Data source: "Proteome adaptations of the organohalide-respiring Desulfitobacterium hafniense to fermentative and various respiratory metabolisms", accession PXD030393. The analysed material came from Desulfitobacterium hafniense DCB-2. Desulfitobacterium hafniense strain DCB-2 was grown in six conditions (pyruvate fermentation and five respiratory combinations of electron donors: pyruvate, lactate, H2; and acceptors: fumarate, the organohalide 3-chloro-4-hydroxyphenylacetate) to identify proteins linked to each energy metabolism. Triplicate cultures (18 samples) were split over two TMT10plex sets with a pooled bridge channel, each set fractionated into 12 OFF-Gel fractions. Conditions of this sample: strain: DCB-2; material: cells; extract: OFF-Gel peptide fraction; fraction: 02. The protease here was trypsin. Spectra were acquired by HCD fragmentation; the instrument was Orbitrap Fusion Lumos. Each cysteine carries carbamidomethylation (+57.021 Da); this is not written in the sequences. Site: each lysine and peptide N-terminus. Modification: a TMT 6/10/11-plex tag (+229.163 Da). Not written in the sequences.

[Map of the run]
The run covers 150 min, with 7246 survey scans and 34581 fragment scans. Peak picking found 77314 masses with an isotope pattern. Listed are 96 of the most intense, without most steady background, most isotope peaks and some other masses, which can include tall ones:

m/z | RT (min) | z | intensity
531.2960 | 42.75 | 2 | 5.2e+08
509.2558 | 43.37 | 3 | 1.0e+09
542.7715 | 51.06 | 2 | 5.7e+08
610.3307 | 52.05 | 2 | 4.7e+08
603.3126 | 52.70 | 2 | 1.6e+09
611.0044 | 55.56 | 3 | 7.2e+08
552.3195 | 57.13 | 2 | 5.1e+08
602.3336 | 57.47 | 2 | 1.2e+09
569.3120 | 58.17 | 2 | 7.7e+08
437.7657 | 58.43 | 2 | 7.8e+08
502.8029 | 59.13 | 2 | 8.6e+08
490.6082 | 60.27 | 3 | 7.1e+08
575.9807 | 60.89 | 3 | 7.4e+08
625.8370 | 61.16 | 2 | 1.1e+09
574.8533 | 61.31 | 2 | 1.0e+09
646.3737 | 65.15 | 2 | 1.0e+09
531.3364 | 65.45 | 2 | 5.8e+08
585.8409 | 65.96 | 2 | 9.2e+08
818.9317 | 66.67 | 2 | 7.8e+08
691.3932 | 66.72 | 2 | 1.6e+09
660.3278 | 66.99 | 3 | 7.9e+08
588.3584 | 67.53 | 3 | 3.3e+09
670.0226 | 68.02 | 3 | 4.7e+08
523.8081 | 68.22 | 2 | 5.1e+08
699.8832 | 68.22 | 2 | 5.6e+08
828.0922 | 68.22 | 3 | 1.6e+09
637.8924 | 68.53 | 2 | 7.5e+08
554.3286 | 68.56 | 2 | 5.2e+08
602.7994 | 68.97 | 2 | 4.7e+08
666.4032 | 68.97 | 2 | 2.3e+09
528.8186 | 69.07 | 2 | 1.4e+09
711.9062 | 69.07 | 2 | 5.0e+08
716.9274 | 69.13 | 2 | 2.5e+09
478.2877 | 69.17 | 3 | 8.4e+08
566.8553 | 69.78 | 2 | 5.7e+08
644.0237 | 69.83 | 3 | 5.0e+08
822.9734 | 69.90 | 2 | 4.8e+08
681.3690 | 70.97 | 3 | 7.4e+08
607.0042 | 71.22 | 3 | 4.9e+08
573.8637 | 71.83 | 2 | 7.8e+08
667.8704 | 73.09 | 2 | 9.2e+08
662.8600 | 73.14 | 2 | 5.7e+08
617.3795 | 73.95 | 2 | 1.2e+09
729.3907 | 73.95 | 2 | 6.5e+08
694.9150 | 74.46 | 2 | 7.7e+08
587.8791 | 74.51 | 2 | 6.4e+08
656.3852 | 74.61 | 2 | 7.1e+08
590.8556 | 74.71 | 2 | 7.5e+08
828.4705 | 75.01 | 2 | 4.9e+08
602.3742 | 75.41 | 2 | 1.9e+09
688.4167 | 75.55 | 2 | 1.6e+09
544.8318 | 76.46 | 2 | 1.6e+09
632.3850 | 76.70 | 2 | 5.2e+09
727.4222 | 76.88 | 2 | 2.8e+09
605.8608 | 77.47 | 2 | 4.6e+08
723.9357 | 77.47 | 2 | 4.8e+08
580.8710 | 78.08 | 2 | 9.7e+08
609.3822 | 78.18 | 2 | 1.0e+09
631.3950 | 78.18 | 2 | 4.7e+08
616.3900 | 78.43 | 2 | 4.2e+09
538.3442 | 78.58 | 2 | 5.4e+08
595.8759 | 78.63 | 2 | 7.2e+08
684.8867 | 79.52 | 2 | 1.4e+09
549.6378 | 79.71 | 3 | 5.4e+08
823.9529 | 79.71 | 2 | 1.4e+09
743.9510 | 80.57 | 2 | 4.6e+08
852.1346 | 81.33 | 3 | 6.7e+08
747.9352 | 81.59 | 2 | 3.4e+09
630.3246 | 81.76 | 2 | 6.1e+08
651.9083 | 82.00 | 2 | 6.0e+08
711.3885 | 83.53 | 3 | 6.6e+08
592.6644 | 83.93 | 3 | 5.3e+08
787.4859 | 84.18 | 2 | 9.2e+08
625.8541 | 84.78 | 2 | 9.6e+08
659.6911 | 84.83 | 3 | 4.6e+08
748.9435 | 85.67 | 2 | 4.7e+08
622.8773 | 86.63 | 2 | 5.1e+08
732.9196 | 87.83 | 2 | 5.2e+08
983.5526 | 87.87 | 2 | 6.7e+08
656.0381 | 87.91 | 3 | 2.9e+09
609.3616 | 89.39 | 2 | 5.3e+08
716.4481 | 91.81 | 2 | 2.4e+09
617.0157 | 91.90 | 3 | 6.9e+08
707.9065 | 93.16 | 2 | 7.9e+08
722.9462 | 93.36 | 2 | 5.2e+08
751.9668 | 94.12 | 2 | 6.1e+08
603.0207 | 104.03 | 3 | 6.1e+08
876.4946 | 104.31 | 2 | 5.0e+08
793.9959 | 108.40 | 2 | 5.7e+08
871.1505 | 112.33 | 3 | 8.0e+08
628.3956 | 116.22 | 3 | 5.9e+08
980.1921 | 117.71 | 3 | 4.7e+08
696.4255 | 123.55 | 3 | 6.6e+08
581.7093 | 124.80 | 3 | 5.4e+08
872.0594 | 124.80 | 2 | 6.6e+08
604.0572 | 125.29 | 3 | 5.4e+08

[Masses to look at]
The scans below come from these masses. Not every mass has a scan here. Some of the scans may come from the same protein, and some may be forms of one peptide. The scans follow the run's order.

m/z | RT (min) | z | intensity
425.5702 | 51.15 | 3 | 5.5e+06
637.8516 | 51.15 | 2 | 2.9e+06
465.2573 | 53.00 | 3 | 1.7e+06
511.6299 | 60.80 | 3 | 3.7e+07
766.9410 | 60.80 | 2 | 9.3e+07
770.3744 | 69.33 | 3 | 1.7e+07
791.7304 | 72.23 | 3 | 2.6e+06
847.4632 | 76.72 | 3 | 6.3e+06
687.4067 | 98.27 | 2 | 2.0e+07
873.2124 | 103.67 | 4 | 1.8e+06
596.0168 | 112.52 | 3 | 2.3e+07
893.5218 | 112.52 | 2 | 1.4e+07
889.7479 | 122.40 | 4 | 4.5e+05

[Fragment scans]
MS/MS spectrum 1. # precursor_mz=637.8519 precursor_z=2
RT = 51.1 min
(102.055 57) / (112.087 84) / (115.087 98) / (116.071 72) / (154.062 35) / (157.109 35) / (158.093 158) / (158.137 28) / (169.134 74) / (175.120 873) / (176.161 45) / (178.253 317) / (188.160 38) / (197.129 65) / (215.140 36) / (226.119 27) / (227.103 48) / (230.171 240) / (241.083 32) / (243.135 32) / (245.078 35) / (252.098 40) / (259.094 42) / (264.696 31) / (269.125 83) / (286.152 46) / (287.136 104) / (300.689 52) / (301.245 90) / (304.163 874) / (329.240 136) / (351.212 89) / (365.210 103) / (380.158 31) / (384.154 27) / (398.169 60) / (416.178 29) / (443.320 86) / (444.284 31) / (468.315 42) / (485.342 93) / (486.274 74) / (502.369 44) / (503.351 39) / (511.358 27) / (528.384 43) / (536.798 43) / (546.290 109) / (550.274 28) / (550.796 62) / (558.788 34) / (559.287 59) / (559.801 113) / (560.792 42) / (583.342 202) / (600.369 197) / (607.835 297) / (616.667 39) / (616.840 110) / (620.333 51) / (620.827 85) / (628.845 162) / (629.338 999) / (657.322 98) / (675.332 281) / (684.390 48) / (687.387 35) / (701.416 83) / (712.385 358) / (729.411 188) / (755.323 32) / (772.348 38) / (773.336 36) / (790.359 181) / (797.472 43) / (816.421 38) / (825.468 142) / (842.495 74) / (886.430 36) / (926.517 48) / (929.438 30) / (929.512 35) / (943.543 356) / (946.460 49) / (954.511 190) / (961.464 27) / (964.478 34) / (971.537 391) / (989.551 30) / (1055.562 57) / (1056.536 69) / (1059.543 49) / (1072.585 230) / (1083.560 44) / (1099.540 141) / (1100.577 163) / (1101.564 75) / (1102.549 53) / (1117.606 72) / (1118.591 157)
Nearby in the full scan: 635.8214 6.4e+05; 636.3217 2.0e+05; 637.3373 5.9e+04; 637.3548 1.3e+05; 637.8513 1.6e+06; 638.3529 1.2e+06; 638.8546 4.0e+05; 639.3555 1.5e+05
Call: VRDEIEER
Confidence: high, 99%
Fragment ions:
- Imm-E, 102.055
- Imm-R-NH3, 112.087
- y(1)-H2O, 157.109
- y(1)-NH3, 158.093
- y(1), 175.120
- internal EI-CO, 215.140
- cleaved tag, 230.171
- internal EE-H2O, 241.083
- internal EI, 243.135
- internal DE, 245.078
- internal EE, 259.094
- y(2)-H2O, 286.152
- y(2)-NH3, 287.136
- a(1), 301.245
- y(2), 304.163
- b(1), 329.240
- b(4)++, 365.210
- y(3)-NH3, 416.178
- b(2)-NH3, 468.315
- b(2), 485.342
- b(6)++, 486.274
- y(4), 546.290
- b(7)++, 550.796
- b(3)-NH3, 583.342
- b(3), 600.369
- prec-H2O++, 628.845
- prec-NH3++, 629.338
- y(5)-H2O, 657.322
- y(5), 675.332
- a(4), 701.416
- b(4)-NH3, 712.385
- b(4), 729.411
- y(6)-H2O, 772.348
- y(6)-NH3, 773.336
- y(6), 790.359
- b(5)-NH3, 825.468
- b(5), 842.495
- y(7)-NH3, 929.438
- a(6), 943.543
- y(7), 946.460
- b(6)-NH3, 954.511
- b(6), 971.537
- a(7), 1072.585
- b(7)-NH3, 1083.560
- b(7), 1100.577

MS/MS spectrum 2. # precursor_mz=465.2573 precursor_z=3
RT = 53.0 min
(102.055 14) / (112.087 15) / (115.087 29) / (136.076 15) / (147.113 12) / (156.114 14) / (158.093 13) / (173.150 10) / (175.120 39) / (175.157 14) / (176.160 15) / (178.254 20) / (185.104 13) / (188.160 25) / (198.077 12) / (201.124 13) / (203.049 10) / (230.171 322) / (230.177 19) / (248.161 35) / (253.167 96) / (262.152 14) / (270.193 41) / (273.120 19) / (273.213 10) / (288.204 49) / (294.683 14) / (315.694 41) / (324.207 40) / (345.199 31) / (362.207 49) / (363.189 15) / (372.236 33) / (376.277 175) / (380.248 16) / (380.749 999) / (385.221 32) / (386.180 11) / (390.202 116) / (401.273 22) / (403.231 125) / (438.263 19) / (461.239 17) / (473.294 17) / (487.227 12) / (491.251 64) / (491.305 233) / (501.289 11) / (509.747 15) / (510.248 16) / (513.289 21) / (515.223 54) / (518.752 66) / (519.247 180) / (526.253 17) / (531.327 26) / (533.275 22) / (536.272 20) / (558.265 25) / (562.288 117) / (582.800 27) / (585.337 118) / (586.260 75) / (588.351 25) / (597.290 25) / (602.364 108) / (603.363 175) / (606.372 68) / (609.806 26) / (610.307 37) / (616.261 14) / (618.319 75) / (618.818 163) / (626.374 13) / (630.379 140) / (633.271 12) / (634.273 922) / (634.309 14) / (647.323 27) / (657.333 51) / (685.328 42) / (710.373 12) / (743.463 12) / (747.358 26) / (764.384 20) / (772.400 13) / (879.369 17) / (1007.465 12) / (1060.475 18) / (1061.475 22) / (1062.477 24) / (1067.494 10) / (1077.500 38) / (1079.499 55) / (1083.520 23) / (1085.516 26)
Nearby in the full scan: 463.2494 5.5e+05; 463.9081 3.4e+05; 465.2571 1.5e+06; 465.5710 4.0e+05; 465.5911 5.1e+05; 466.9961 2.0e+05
Call: CEDIRDK
Confidence: high, 99%
Fragment ions:
- Imm-E, 102.055
- Imm-R-NH3, 112.087
- cleaved tag, 230.171
- internal IR, 270.193
- y(3)-NH3++, 315.694
- y(3)++, 324.207
- a(1), 362.207
- y(4)-NH3++, 372.236
- y(1), 376.277
- y(4)++, 380.749
- internal DIR, 385.221
- b(1), 390.202
- y(5)++, 438.263
- y(2)-H2O, 473.294
- a(2), 491.251
- y(2), 491.305
- b(6)++, 509.747
- b(6)++ isotope, 510.248
- b(2), 519.247
- b(3)-H2O, 616.261
- y(3)-NH3, 630.379
- b(3), 634.273
- y(4)-NH3, 743.463
- b(4), 747.358

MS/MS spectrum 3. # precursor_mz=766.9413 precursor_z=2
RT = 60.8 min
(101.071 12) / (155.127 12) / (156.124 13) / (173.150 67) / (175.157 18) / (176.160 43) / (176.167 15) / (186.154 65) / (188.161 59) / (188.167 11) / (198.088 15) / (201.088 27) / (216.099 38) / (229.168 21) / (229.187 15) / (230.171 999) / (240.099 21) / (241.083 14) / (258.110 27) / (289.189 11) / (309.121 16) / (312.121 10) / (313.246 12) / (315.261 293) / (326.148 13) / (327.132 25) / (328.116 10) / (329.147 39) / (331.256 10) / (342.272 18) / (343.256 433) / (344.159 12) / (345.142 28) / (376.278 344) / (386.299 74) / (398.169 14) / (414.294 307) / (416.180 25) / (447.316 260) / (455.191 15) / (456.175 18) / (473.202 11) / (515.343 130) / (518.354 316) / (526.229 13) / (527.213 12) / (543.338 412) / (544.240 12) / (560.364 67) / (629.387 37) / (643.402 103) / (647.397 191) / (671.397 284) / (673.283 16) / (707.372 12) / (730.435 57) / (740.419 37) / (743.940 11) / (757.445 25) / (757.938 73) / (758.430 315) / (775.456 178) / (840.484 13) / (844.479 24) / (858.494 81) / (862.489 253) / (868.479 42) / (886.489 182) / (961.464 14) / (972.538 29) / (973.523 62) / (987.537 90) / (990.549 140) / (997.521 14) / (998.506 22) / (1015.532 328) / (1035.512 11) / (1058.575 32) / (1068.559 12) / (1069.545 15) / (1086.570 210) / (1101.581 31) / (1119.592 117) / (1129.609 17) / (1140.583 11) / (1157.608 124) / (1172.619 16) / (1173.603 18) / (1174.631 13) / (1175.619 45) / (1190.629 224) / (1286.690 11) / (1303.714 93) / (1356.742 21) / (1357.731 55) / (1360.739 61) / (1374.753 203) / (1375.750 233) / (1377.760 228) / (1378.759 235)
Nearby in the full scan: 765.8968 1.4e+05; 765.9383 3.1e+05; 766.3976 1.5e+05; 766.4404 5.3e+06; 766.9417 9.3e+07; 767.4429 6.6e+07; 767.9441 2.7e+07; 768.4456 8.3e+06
Call: LAEQSQEAAK
Confidence: high, 99%
Fragment ions:
- Imm-Q, 101.071
- internal QS-H2O, 198.088
- internal AE, 201.088
- internal QS, 216.099
- cleaved tag, 230.171
- internal EQ-H2O, 240.099
- internal EQ, 258.110
- a(1), 315.261
- internal QSQ-H2O, 326.148
- internal EQS-H2O, 327.132
- internal AEQ, 329.147
- b(1), 343.256
- internal QSQ, 344.159
- internal EQS, 345.142
- y(1), 376.278
- a(2), 386.299
- b(2), 414.294
- internal AEQS, 416.180
- y(2), 447.316
- internal EQSQ, 473.202
- a(3), 515.343
- y(3), 518.354
- b(3), 543.338
- y(4)-H2O, 629.387
- a(4), 643.402
- y(4), 647.397
- b(4), 671.397
- a(5), 730.435
- b(5)-H2O, 740.419
- y(5)-H2O, 757.445
- prec-H2O++, 757.938
- b(5), 758.430
- y(5), 775.456
- y(6)-H2O, 844.479
- a(6), 858.494
- y(6), 862.489
- b(6)-H2O, 868.479
- b(6), 886.489
- y(7)-H2O, 972.538
- y(7)-NH3, 973.523
- a(7), 987.537
- y(7), 990.549
- b(7)-H2O, 997.521
- b(7)-NH3, 998.506
- b(7), 1015.532
- a(8), 1058.575
- b(8)-H2O, 1068.559
- b(8)-NH3, 1069.545
- b(8), 1086.570
- y(8)-H2O, 1101.581
- y(8), 1119.592
- a(9), 1129.609
- b(9)-NH3, 1140.583
- b(9), 1157.608
- y(9)-H2O, 1172.619
- y(9)-NH3, 1173.603
- y(9), 1190.629

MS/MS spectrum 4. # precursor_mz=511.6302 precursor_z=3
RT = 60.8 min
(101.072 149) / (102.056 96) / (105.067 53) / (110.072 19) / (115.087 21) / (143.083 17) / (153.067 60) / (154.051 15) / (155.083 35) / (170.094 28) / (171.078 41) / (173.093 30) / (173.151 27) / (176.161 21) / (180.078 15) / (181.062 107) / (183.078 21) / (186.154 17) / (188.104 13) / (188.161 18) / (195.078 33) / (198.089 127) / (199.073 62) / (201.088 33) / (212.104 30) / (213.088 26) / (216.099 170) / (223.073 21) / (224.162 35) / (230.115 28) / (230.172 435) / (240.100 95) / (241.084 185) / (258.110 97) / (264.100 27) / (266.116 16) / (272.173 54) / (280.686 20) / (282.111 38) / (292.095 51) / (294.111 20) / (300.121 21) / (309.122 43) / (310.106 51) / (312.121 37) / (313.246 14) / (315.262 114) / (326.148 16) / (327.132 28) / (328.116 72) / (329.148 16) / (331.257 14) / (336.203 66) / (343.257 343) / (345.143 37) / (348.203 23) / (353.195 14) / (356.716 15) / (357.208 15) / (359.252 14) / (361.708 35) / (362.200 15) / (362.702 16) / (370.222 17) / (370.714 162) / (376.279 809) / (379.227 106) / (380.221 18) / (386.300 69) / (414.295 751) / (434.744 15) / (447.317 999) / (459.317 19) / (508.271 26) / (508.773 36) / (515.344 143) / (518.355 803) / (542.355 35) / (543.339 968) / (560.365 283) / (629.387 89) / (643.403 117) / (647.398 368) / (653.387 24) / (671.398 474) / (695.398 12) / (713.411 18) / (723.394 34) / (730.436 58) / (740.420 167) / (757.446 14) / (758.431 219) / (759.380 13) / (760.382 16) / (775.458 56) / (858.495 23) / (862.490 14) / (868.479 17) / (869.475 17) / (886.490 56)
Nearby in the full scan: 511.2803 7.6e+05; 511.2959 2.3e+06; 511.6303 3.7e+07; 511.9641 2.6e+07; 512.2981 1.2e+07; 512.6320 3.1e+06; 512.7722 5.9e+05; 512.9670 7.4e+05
Same neutral mass as scan 3, in a different charge state and at about the same time. The peaks in common include that scan's b(5), b(6), y(1), y(2), y(3), y(4), y(5) and y(6).
Call: LAEQSQEAAK
Confidence: high, 99%
Fragment ions:
- Imm-Q, 101.072
- Imm-E, 102.056
- internal AA-CO, 115.087
- internal AA, 143.083
- internal AE-CO, 173.093
- internal AE-H2O, 183.078
- internal QS-CO, 188.104
- internal QS-H2O, 198.089
- internal AE, 201.088
- internal QS, 216.099
- y(2)++, 224.162
- internal EQ-CO, 230.115
- cleaved tag, 230.172
- internal EQ-H2O, 240.100
- internal EQ, 258.110
- a(1), 315.262
- internal EQS-H2O, 327.132
- internal AEQ, 329.148
- b(1), 343.257
- internal EQS, 345.143
- y(1)-NH3, 359.252
- y(1), 376.279
- y(5)-H2O++, 379.227
- a(2), 386.300
- b(2), 414.295
- y(2), 447.317
- a(3), 515.344
- y(3), 518.355
- b(3), 543.339
- y(4)-H2O, 629.387
- a(4), 643.403
- y(4), 647.398
- b(4)-H2O, 653.387
- b(4), 671.398
- a(5), 730.436
- b(5)-H2O, 740.420
- y(5)-H2O, 757.446
- b(5), 758.431
- y(5), 775.458
- a(6), 858.495
- y(6), 862.490
- b(6)-H2O, 868.479
- b(6)-H2O isotope, 869.475
- b(6), 886.490

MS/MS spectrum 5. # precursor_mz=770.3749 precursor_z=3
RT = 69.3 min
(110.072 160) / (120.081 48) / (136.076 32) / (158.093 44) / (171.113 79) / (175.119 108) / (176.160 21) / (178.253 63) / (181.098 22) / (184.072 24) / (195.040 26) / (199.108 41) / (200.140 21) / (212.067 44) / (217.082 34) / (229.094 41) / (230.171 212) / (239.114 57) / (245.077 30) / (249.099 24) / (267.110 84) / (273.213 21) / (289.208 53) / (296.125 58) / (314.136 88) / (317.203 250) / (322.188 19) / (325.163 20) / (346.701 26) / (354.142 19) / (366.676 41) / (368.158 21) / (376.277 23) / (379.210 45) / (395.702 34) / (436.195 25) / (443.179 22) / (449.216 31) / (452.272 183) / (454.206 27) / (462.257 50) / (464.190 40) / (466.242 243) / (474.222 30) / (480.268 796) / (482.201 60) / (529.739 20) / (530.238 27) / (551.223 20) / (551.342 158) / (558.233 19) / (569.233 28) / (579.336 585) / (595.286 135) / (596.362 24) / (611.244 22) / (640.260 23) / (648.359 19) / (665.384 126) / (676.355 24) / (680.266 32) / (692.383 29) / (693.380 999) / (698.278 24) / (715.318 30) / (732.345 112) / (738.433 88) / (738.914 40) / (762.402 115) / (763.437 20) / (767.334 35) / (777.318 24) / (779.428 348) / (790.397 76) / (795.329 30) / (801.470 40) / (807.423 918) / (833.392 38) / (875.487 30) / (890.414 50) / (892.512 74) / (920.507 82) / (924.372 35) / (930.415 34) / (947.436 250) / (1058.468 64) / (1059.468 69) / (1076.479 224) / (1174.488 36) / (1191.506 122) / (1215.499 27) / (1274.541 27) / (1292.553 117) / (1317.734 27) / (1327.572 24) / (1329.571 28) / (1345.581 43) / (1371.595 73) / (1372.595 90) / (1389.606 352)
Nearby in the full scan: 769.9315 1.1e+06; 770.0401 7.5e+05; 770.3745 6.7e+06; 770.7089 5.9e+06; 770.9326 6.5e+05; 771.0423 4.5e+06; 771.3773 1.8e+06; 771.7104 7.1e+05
Call: SYVNNIPTDEGGTHESGFR
Confidence: high, 99%
Fragment ions:
- Imm-H, 110.072
- Imm-F, 120.081
- Imm-Y, 136.076
- y(1)-NH3, 158.093
- internal PT-CO, 171.113
- y(1), 175.119
- internal PT-H2O, 181.098
- internal PT, 199.108
- internal TD, 217.082
- internal NN, 229.094
- cleaved tag, 230.171
- internal TH, 239.114
- internal DE, 245.077
- internal HE-H2O, 249.099
- internal HE, 267.110
- a(1), 289.208
- internal PTD-H2O, 296.125
- internal PTD, 314.136
- b(1), 317.203
- y(2), 322.188
- internal HES, 354.142
- y(6)++, 366.676
- internal THE, 368.158
- y(3), 379.210
- internal PTDE, 443.179
- y(4)-NH3, 449.216
- a(2), 452.272
- b(2)-H2O, 462.257
- y(4), 466.242
- y(9)++, 474.222
- b(2), 480.268
- y(10)-H2O++, 529.739
- a(3), 551.342
- b(3), 579.336
- y(5), 595.286
- a(4), 665.384
- b(4)-NH3, 676.355
- b(4), 693.380
- y(6)-NH3, 715.318
- y(6), 732.345
- a(5), 779.428
- b(5)-NH3, 790.397
- b(5), 807.423
- y(7), 833.392
- y(8), 890.414
- a(6), 892.512
- b(6), 920.507
- y(9)-NH3, 930.415
- y(9), 947.436
- y(10)-H2O, 1058.468
- y(10)-H2O isotope, 1059.468
- y(10), 1076.479
- y(11)-NH3, 1174.488
- y(11), 1191.506
- y(12)-H2O, 1274.541
- y(12), 1292.553
- y(13)-H2O, 1371.595
- y(13)-H2O isotope, 1372.595
- y(13), 1389.606

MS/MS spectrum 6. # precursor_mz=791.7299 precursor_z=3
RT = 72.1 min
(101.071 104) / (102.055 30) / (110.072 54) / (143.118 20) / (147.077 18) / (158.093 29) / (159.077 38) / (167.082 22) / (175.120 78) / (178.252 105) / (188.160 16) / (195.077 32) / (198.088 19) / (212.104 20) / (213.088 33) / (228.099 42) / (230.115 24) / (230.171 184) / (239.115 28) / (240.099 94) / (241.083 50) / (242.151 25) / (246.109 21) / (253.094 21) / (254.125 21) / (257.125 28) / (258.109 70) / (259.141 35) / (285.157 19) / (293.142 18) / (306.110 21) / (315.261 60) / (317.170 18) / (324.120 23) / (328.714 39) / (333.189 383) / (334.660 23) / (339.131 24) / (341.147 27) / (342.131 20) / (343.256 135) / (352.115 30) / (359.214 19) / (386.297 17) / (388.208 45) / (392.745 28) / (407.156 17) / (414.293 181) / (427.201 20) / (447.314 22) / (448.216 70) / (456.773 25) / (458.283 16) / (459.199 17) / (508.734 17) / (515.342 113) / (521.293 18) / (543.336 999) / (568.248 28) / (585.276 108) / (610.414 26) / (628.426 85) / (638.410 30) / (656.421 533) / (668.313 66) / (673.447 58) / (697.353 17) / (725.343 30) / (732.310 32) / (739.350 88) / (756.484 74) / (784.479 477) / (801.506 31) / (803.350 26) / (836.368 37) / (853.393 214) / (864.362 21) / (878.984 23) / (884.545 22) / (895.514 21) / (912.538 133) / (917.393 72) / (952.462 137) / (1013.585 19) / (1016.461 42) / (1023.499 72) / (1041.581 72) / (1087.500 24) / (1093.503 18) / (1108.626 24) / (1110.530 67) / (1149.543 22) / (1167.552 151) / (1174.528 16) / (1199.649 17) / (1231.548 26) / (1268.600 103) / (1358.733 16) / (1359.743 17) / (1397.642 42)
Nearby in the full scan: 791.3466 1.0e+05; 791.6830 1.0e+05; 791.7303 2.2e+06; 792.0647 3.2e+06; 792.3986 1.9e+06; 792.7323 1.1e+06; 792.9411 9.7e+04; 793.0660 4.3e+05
Call: IAEIQQETGSAVNAM[Oxidation]HDGTR
Confidence: high, 99%
Fragment ions:
- Imm-Q, 101.071
- Imm-E, 102.055
- Imm-H, 110.072
- y(1)-NH3, 158.093
- internal TG, 159.077
- y(1), 175.120
- internal TGS-H2O, 228.099
- internal QE-CO, 230.115
- cleaved tag, 230.171
- internal QE-H2O, 240.099
- internal IQ, 242.151
- internal TGS, 246.109
- internal HD, 253.094
- internal QQ, 257.125
- internal QE, 258.109
- y(2)-NH3, 259.141
- internal AVN, 285.157
- y(5)++, 293.142
- a(1), 315.261
- y(3), 333.189
- b(1), 343.256
- a(2), 386.297
- b(2), 414.293
- y(8)-CH4SO++, 427.201
- y(4), 448.216
- y(8)++, 459.199
- y(9)++, 508.734
- a(3), 515.342
- b(3), 543.336
- y(5)-NH3, 568.248
- y(5), 585.276
- a(4), 628.426
- b(4)-H2O, 638.410
- b(4), 656.421
- y(6)-CH4SO, 668.313
- y(6), 732.310
- y(7)-CH4SO, 739.350
- a(5), 756.484
- b(5), 784.479
- y(7), 803.350
- y(8)-CH4SO, 853.393
- a(6), 884.545
- b(6)-NH3, 895.514
- b(6), 912.538
- y(8), 917.393
- y(9)-CH4SO, 952.462
- a(7), 1013.585
- y(9), 1016.461
- y(10)-CH4SO, 1023.499
- b(7), 1041.581
- y(10), 1087.500
- y(11)-CH4SO, 1110.530
- y(12)-CH4SO, 1167.552
- y(11), 1174.528
- b(9), 1199.649
- y(12), 1231.548
- y(13)-CH4SO, 1268.600
- y(14)-CH4SO, 1397.642

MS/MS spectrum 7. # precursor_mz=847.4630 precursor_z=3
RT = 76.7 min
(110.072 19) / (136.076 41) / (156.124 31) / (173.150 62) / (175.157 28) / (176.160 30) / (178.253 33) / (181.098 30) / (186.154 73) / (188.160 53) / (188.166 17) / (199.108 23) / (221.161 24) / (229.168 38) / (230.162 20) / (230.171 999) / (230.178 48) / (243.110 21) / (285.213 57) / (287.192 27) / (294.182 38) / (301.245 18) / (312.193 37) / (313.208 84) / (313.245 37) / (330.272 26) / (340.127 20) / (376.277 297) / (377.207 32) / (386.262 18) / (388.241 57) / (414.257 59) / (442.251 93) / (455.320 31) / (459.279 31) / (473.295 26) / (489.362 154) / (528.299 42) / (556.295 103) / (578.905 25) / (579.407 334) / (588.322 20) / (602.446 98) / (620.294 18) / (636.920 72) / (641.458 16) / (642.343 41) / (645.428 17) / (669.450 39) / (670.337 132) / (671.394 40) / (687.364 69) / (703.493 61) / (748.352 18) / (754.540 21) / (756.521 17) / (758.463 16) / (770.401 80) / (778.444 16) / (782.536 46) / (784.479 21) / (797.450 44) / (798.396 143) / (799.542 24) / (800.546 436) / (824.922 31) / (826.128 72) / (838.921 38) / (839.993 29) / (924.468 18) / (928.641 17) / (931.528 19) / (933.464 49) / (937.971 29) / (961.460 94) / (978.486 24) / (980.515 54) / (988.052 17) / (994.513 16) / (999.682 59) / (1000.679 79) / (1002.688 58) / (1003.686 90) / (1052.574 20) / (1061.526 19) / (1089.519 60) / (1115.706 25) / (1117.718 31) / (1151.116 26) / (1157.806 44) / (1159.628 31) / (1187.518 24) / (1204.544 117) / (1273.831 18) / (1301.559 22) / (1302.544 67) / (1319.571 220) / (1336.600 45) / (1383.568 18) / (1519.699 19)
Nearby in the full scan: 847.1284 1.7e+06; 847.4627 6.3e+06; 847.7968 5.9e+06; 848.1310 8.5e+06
Call: M[Oxidation]ENNQYQDDKPTLLK
Confidence: high, 98%
Fragment ions:
- Imm-Y, 136.076
- cleaved tag, 230.171
- internal PTL-H2O, 294.182
- internal PTL, 312.193
- y(1), 376.277
- b(1), 377.207
- b(2)-CH4SO, 442.251
- y(2), 489.362
- b(3)-CH4SO, 556.295
- y(6)++, 579.407
- internal DDK, 588.322
- y(3), 602.446
- b(3), 620.294
- y(7)++, 636.920
- internal KPTL, 669.450
- b(4)-CH4SO, 670.337
- internal DKPT, 671.394
- y(4), 703.493
- y(9)++, 758.463
- y(5)-H2O, 782.536
- b(5)-CH4SO, 798.396
- y(5), 800.546
- prec-CH4SO+++, 826.128
- y(10)++, 839.993
- b(12)-NH3++, 961.460
- b(7)-CH4SO, 1089.519
- y(6), 1157.806
- b(8)-CH4SO, 1204.544
- b(9)-CH4SO, 1319.571
- b(9), 1383.568

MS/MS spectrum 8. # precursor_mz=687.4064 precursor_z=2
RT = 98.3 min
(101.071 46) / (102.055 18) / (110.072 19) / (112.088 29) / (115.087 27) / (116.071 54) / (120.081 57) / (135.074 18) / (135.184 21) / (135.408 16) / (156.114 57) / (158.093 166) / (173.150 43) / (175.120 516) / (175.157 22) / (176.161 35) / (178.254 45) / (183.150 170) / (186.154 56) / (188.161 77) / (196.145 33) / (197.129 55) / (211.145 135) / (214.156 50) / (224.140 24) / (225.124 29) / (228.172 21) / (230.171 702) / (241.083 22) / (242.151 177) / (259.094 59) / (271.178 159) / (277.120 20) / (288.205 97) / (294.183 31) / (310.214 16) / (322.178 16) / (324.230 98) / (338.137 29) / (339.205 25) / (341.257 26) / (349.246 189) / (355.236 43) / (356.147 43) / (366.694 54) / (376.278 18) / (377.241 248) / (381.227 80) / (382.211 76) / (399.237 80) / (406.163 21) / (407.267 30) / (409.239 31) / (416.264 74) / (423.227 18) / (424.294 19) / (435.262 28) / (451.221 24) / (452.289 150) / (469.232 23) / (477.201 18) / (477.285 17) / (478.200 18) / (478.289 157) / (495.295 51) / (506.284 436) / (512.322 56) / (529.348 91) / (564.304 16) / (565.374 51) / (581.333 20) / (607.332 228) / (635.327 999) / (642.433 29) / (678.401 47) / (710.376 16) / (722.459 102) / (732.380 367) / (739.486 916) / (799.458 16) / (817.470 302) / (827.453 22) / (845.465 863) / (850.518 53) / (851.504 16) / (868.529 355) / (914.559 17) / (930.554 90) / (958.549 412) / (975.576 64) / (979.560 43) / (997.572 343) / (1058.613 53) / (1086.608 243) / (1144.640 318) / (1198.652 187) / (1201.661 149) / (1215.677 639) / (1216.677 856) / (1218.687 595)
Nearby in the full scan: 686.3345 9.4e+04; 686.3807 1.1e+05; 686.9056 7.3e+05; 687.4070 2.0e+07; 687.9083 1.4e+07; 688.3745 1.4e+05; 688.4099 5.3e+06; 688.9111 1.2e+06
Call: FEEPILQIR
Confidence: high, 99%
Fragment ions:
- Imm-Q, 101.071
- Imm-E, 102.055
- Imm-R-NH3, 112.088
- Imm-F, 120.081
- y(1)-NH3, 158.093
- y(1), 175.120
- internal PI-CO, 183.150
- internal PI, 211.145
- internal LQ-CO, 214.156
- cleaved tag, 230.171
- internal EE-H2O, 241.083
- internal LQ, 242.151
- internal EE, 259.094
- y(2)-NH3, 271.178
- y(2), 288.205
- internal PIL, 324.230
- internal EEP-H2O, 338.137
- a(1), 349.246
- internal ILQ, 355.236
- internal EEP, 356.147
- b(1), 377.241
- y(3)-NH3, 399.237
- y(3), 416.264
- internal PILQ, 452.289
- internal EEPI, 469.232
- a(2), 478.289
- b(2), 506.284
- y(4)-NH3, 512.322
- y(4), 529.348
- internal PILQI, 565.374
- a(3), 607.332
- b(3), 635.327
- y(5), 642.433
- prec-H2O++, 678.401
- y(6)-NH3, 722.459
- b(4), 732.380
- y(6), 739.486
- a(5), 817.470
- b(5)-H2O, 827.453
- b(5), 845.465
- y(7)-H2O, 850.518
- y(7)-NH3, 851.504
- y(7), 868.529
- a(6), 930.554
- b(6), 958.549
- y(8)-H2O, 979.560
- y(8), 997.572
- a(7), 1058.613
- b(7), 1086.608

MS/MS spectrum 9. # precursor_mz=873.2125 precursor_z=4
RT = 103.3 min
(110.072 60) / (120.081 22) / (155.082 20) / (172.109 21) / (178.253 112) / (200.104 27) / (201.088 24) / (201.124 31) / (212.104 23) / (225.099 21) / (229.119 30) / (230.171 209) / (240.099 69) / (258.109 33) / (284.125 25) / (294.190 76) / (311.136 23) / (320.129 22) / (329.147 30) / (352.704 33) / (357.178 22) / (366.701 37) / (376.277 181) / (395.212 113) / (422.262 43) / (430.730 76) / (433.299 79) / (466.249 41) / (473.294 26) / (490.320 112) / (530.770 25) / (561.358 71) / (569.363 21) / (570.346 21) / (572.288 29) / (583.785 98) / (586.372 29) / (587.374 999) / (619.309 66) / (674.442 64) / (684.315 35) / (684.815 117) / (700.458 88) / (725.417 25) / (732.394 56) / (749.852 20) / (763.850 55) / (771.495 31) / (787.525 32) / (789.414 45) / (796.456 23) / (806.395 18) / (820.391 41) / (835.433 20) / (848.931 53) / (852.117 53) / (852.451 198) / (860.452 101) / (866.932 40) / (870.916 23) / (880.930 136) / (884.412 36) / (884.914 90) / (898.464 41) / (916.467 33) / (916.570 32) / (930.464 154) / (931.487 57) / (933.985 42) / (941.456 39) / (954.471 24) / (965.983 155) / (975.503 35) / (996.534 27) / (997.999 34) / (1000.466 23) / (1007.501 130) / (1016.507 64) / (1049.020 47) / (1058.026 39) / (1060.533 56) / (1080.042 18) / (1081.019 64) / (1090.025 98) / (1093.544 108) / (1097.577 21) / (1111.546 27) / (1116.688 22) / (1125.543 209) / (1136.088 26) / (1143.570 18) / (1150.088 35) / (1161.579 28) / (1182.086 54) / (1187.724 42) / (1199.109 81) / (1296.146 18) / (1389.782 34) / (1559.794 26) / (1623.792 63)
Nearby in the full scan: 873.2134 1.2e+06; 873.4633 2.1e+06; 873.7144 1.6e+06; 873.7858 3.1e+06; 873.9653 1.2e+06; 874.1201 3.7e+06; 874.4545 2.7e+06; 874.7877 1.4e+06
Call: GAM[Oxidation]NLGAAETFTVDHVATM[Oxidation]AIVEQAIPNK
Confidence: high, 99%
Fragment ions:
- Imm-H, 110.072
- Imm-F, 120.081
- internal QA-CO, 172.109
- internal QA, 200.104
- internal AE, 201.088
- internal TV, 201.124
- internal PN, 212.104
- internal VE, 229.119
- cleaved tag, 230.171
- internal EQ-H2O, 240.099
- internal EQ, 258.109
- y(3)++, 294.190
- internal EQA-H2O, 311.136
- internal ATM[Oxidation], 320.129
- internal EQA, 329.147
- internal VEQ, 357.178
- y(1), 376.277
- y(2)-NH3, 473.294
- y(2), 490.320
- y(3)-H2O, 569.363
- y(3)-NH3, 570.346
- y(3), 587.374
- b(4), 619.309
- y(4), 700.458
- b(6)-CH4SO, 725.417
- b(5), 732.394
- y(5), 771.495
- b(6), 789.414
- b(7)-CH4SO, 796.456
- b(7), 860.452
- b(15)++, 880.930
- b(16)++, 930.464
- b(8), 931.487
- b(17)++, 965.983
- b(9)-CH4SO, 996.534
- b(18)-H2O++, 1007.501
- b(18)++, 1016.507
- b(9), 1060.533
- b(19)-H2O++, 1081.019
- b(19)++, 1090.025
- b(10)-CH4SO, 1097.577
- b(20)++, 1125.543
- b(10)-H2O, 1143.570
- b(10), 1161.579
- b(21)++, 1182.086
- b(23)++, 1296.146
- b(14)-CH4SO, 1559.794
- b(14), 1623.792

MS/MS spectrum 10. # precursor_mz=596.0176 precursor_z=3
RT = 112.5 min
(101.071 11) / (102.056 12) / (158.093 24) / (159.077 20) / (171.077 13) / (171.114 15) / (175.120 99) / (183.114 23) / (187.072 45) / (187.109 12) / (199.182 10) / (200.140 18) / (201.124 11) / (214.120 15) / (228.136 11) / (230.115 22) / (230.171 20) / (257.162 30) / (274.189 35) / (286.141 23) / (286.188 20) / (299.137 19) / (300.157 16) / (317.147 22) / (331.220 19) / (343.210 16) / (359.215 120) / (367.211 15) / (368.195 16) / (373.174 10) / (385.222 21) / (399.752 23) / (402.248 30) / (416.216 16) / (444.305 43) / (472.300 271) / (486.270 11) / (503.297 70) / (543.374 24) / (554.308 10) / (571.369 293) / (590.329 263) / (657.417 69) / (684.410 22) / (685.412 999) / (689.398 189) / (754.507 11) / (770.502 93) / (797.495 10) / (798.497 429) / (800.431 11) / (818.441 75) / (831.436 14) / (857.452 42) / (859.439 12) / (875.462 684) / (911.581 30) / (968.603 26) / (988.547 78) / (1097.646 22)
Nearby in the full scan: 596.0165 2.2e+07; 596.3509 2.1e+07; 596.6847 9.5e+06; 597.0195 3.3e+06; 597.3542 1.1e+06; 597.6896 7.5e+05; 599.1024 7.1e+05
Call: EIVNLIGEVSTQVR
Confidence: high, 99%
Fragment ions:
- Imm-Q, 101.071
- Imm-E, 102.056
- y(1)-NH3, 158.093
- internal GE-CO, 159.077
- internal IG, 171.114
- y(1), 175.120
- internal GE, 187.072
- internal VS, 187.109
- internal NL-CO, 200.140
- internal VN, 214.120
- internal NL, 228.136
- internal TQ, 230.115
- cleaved tag, 230.171
- y(2)-NH3, 257.162
- y(2), 274.189
- internal GEV, 286.141
- internal STQ-H2O, 299.137
- internal IGE, 300.157
- internal STQ, 317.147
- a(1), 331.220
- b(1), 359.215
- internal GEVS, 373.174
- y(3)-NH3, 385.222
- y(3), 402.248
- internal VSTQ, 416.216
- a(2), 444.305
- b(2), 472.300
- y(4)-NH3, 486.270
- y(4), 503.297
- a(3), 543.374
- b(3), 571.369
- y(5), 590.329
- a(4), 657.417
- b(4), 685.412
- y(6), 689.398
- a(5), 770.502
- b(5), 798.497
- y(7)-H2O, 800.431
- y(7), 818.441
- y(8)-H2O, 857.452
- y(8), 875.462
- b(6), 911.581
- b(7), 968.603
- y(9), 988.547
- b(8), 1097.646

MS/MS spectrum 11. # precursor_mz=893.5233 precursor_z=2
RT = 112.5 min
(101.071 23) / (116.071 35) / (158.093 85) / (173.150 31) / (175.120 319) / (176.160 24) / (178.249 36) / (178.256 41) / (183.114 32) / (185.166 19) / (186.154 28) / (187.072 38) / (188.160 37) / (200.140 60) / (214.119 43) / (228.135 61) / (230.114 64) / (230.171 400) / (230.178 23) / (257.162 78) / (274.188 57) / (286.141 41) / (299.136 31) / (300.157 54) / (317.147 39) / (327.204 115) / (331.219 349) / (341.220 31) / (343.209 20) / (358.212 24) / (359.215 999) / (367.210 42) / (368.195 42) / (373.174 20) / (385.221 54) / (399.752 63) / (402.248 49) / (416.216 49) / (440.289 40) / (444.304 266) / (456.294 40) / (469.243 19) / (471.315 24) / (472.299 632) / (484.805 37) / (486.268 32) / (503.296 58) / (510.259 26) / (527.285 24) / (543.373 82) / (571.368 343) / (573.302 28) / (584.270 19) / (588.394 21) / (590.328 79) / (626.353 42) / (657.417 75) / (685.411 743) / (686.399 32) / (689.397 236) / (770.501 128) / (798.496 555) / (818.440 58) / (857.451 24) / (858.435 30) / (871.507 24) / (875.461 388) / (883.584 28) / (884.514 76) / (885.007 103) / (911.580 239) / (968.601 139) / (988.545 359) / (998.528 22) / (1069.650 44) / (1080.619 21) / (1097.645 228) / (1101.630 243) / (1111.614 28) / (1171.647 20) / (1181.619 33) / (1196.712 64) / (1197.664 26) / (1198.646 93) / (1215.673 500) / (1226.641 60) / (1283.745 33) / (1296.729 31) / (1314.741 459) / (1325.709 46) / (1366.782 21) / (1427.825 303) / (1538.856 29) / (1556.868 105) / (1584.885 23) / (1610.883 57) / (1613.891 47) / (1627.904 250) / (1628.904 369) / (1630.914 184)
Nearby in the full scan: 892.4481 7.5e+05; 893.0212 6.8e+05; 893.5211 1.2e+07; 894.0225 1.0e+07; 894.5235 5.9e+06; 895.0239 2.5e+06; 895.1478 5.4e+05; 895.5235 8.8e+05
Same neutral mass as scan 10, in a different charge state and at about the same time. Recurring here: that scan's y(2), y(3), y(4), y(5), y(6), y(7), y(8) and y(9).
Call: EIVNLIGEVSTQVR
Confidence: high, 99%
Fragment ions:
- Imm-Q, 101.071
- y(1)-NH3, 158.093
- y(1), 175.120
- internal GE, 187.072
- internal NL-CO, 200.140
- internal VN, 214.119
- internal NL, 228.135
- internal TQ, 230.114
- cleaved tag, 230.171
- y(2)-NH3, 257.162
- y(2), 274.188
- internal GEV, 286.141
- internal STQ-H2O, 299.136
- internal IGE, 300.157
- internal STQ, 317.147
- internal IVN, 327.204
- a(1), 331.219
- internal NLI, 341.220
- b(1), 359.215
- internal GEVS, 373.174
- y(3)-NH3, 385.221
- y(3), 402.248
- internal VSTQ, 416.216
- internal IVNL, 440.289
- a(2), 444.304
- b(2), 472.299
- y(4)-NH3, 486.268
- y(4), 503.296
- a(3), 543.373
- b(3), 571.368
- y(5)-NH3, 573.302
- y(5), 590.328
- a(4), 657.417
- b(4), 685.411
- y(6), 689.397
- a(5), 770.501
- b(5), 798.496
- y(7), 818.440
- y(8)-H2O, 857.451
- y(8)-NH3, 858.435
- y(8), 875.461
- a(6), 883.584
- prec-H2O++, 884.514
- prec-NH3++, 885.007
- b(6), 911.580
- b(7), 968.601
- y(9), 988.545
- a(8), 1069.650
- b(8)-NH3, 1080.619
- b(8), 1097.645
- y(10), 1101.630
- b(9), 1196.712
- y(11)-H2O, 1197.664
- y(11)-NH3, 1198.646
- y(11), 1215.673
- b(10), 1283.745
- y(12)-H2O, 1296.729
- y(12), 1314.741
- b(11)-H2O, 1366.782
- y(13), 1427.825

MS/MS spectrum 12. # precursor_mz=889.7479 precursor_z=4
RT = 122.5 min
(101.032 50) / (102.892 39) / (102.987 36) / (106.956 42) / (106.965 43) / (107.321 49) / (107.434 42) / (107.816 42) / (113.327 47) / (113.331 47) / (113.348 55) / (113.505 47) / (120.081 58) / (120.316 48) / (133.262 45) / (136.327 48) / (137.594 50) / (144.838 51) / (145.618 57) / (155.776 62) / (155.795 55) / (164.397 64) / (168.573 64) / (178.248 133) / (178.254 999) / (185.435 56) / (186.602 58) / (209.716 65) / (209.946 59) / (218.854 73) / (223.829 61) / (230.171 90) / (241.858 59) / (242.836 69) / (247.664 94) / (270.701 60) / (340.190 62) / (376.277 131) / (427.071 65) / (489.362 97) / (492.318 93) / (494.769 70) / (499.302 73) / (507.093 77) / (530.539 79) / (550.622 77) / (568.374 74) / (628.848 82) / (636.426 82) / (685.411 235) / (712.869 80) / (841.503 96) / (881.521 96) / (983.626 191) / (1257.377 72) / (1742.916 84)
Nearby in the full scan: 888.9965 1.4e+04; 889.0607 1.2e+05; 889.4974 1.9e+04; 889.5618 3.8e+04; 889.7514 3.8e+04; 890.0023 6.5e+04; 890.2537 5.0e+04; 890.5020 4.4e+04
Call: VLENVGM[Oxidation]TSIEPIEFEGQQIIPLHFLK
Confidence: low, 60%
Fragment ions:
- Imm-F, 120.081
- cleaved tag, 230.171
- y(1), 376.277
- y(2), 489.362
- y(6)++, 492.318
- y(3), 636.426
- b(4), 685.411
- b(6), 841.503
- y(6), 983.626

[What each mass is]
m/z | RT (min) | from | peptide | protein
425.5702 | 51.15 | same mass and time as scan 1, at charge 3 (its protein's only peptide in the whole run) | VRDEIEER | arsC (rests on one peptide)
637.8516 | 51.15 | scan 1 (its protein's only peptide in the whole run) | VRDEIEER | arsC (rests on one peptide)
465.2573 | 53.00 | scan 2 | CEDIRDK | Saccharopine dehydrogenase (B8FP80)
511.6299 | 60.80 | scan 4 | LAEQSQEAAK | Methyl-accepting chemotaxis sensory transducer (B8G2B1)
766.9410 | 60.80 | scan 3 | LAEQSQEAAK | Methyl-accepting chemotaxis sensory transducer (B8G2B1)
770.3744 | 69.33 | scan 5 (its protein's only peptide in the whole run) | SYVNNIPTDEGGTHESGFR | DNA topoisomerase (ATP-hydrolyzing) (B8FW90) (rests on one peptide)
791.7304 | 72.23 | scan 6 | IAEIQQETGSAVNAM[Oxidation]HDGTR | Methyl-accepting chemotaxis sensory transducer (B8G2B1)
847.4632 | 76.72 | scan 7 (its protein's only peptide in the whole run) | M[Oxidation]ENNQYQDDKPTLLK | EcsC family protein (B8FV54) (rests on one peptide)
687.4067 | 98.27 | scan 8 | FEEPILQIR | Molybdopterin molybdenumtransferase (B8FWH4)
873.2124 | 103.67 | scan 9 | GAM[Oxidation]NLGAAETFTVDHVATM[Oxidation]AIVEQAIPNK | Rhodanese domain protein (B8G167)
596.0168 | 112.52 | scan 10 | EIVNLIGEVSTQVR | Methyl-accepting chemotaxis sensory transducer (B8G2B1)
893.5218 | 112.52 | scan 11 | EIVNLIGEVSTQVR | Methyl-accepting chemotaxis sensory transducer (B8G2B1)
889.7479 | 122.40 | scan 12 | VLENVGM[Oxidation]TSIEPIEFEGQQIIPLHFLK (uncertain) | Saccharopine dehydrogenase (B8FP80), if the peptide is right

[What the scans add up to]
- Scans 3, 4, 6, 10 and 11: 3 peptides of Methyl-accepting chemotaxis sensory transducer (Dhaf_1373, B8G2B1). These scans cover residues 432-441, 447-466 and 484-497 of its 571 residues.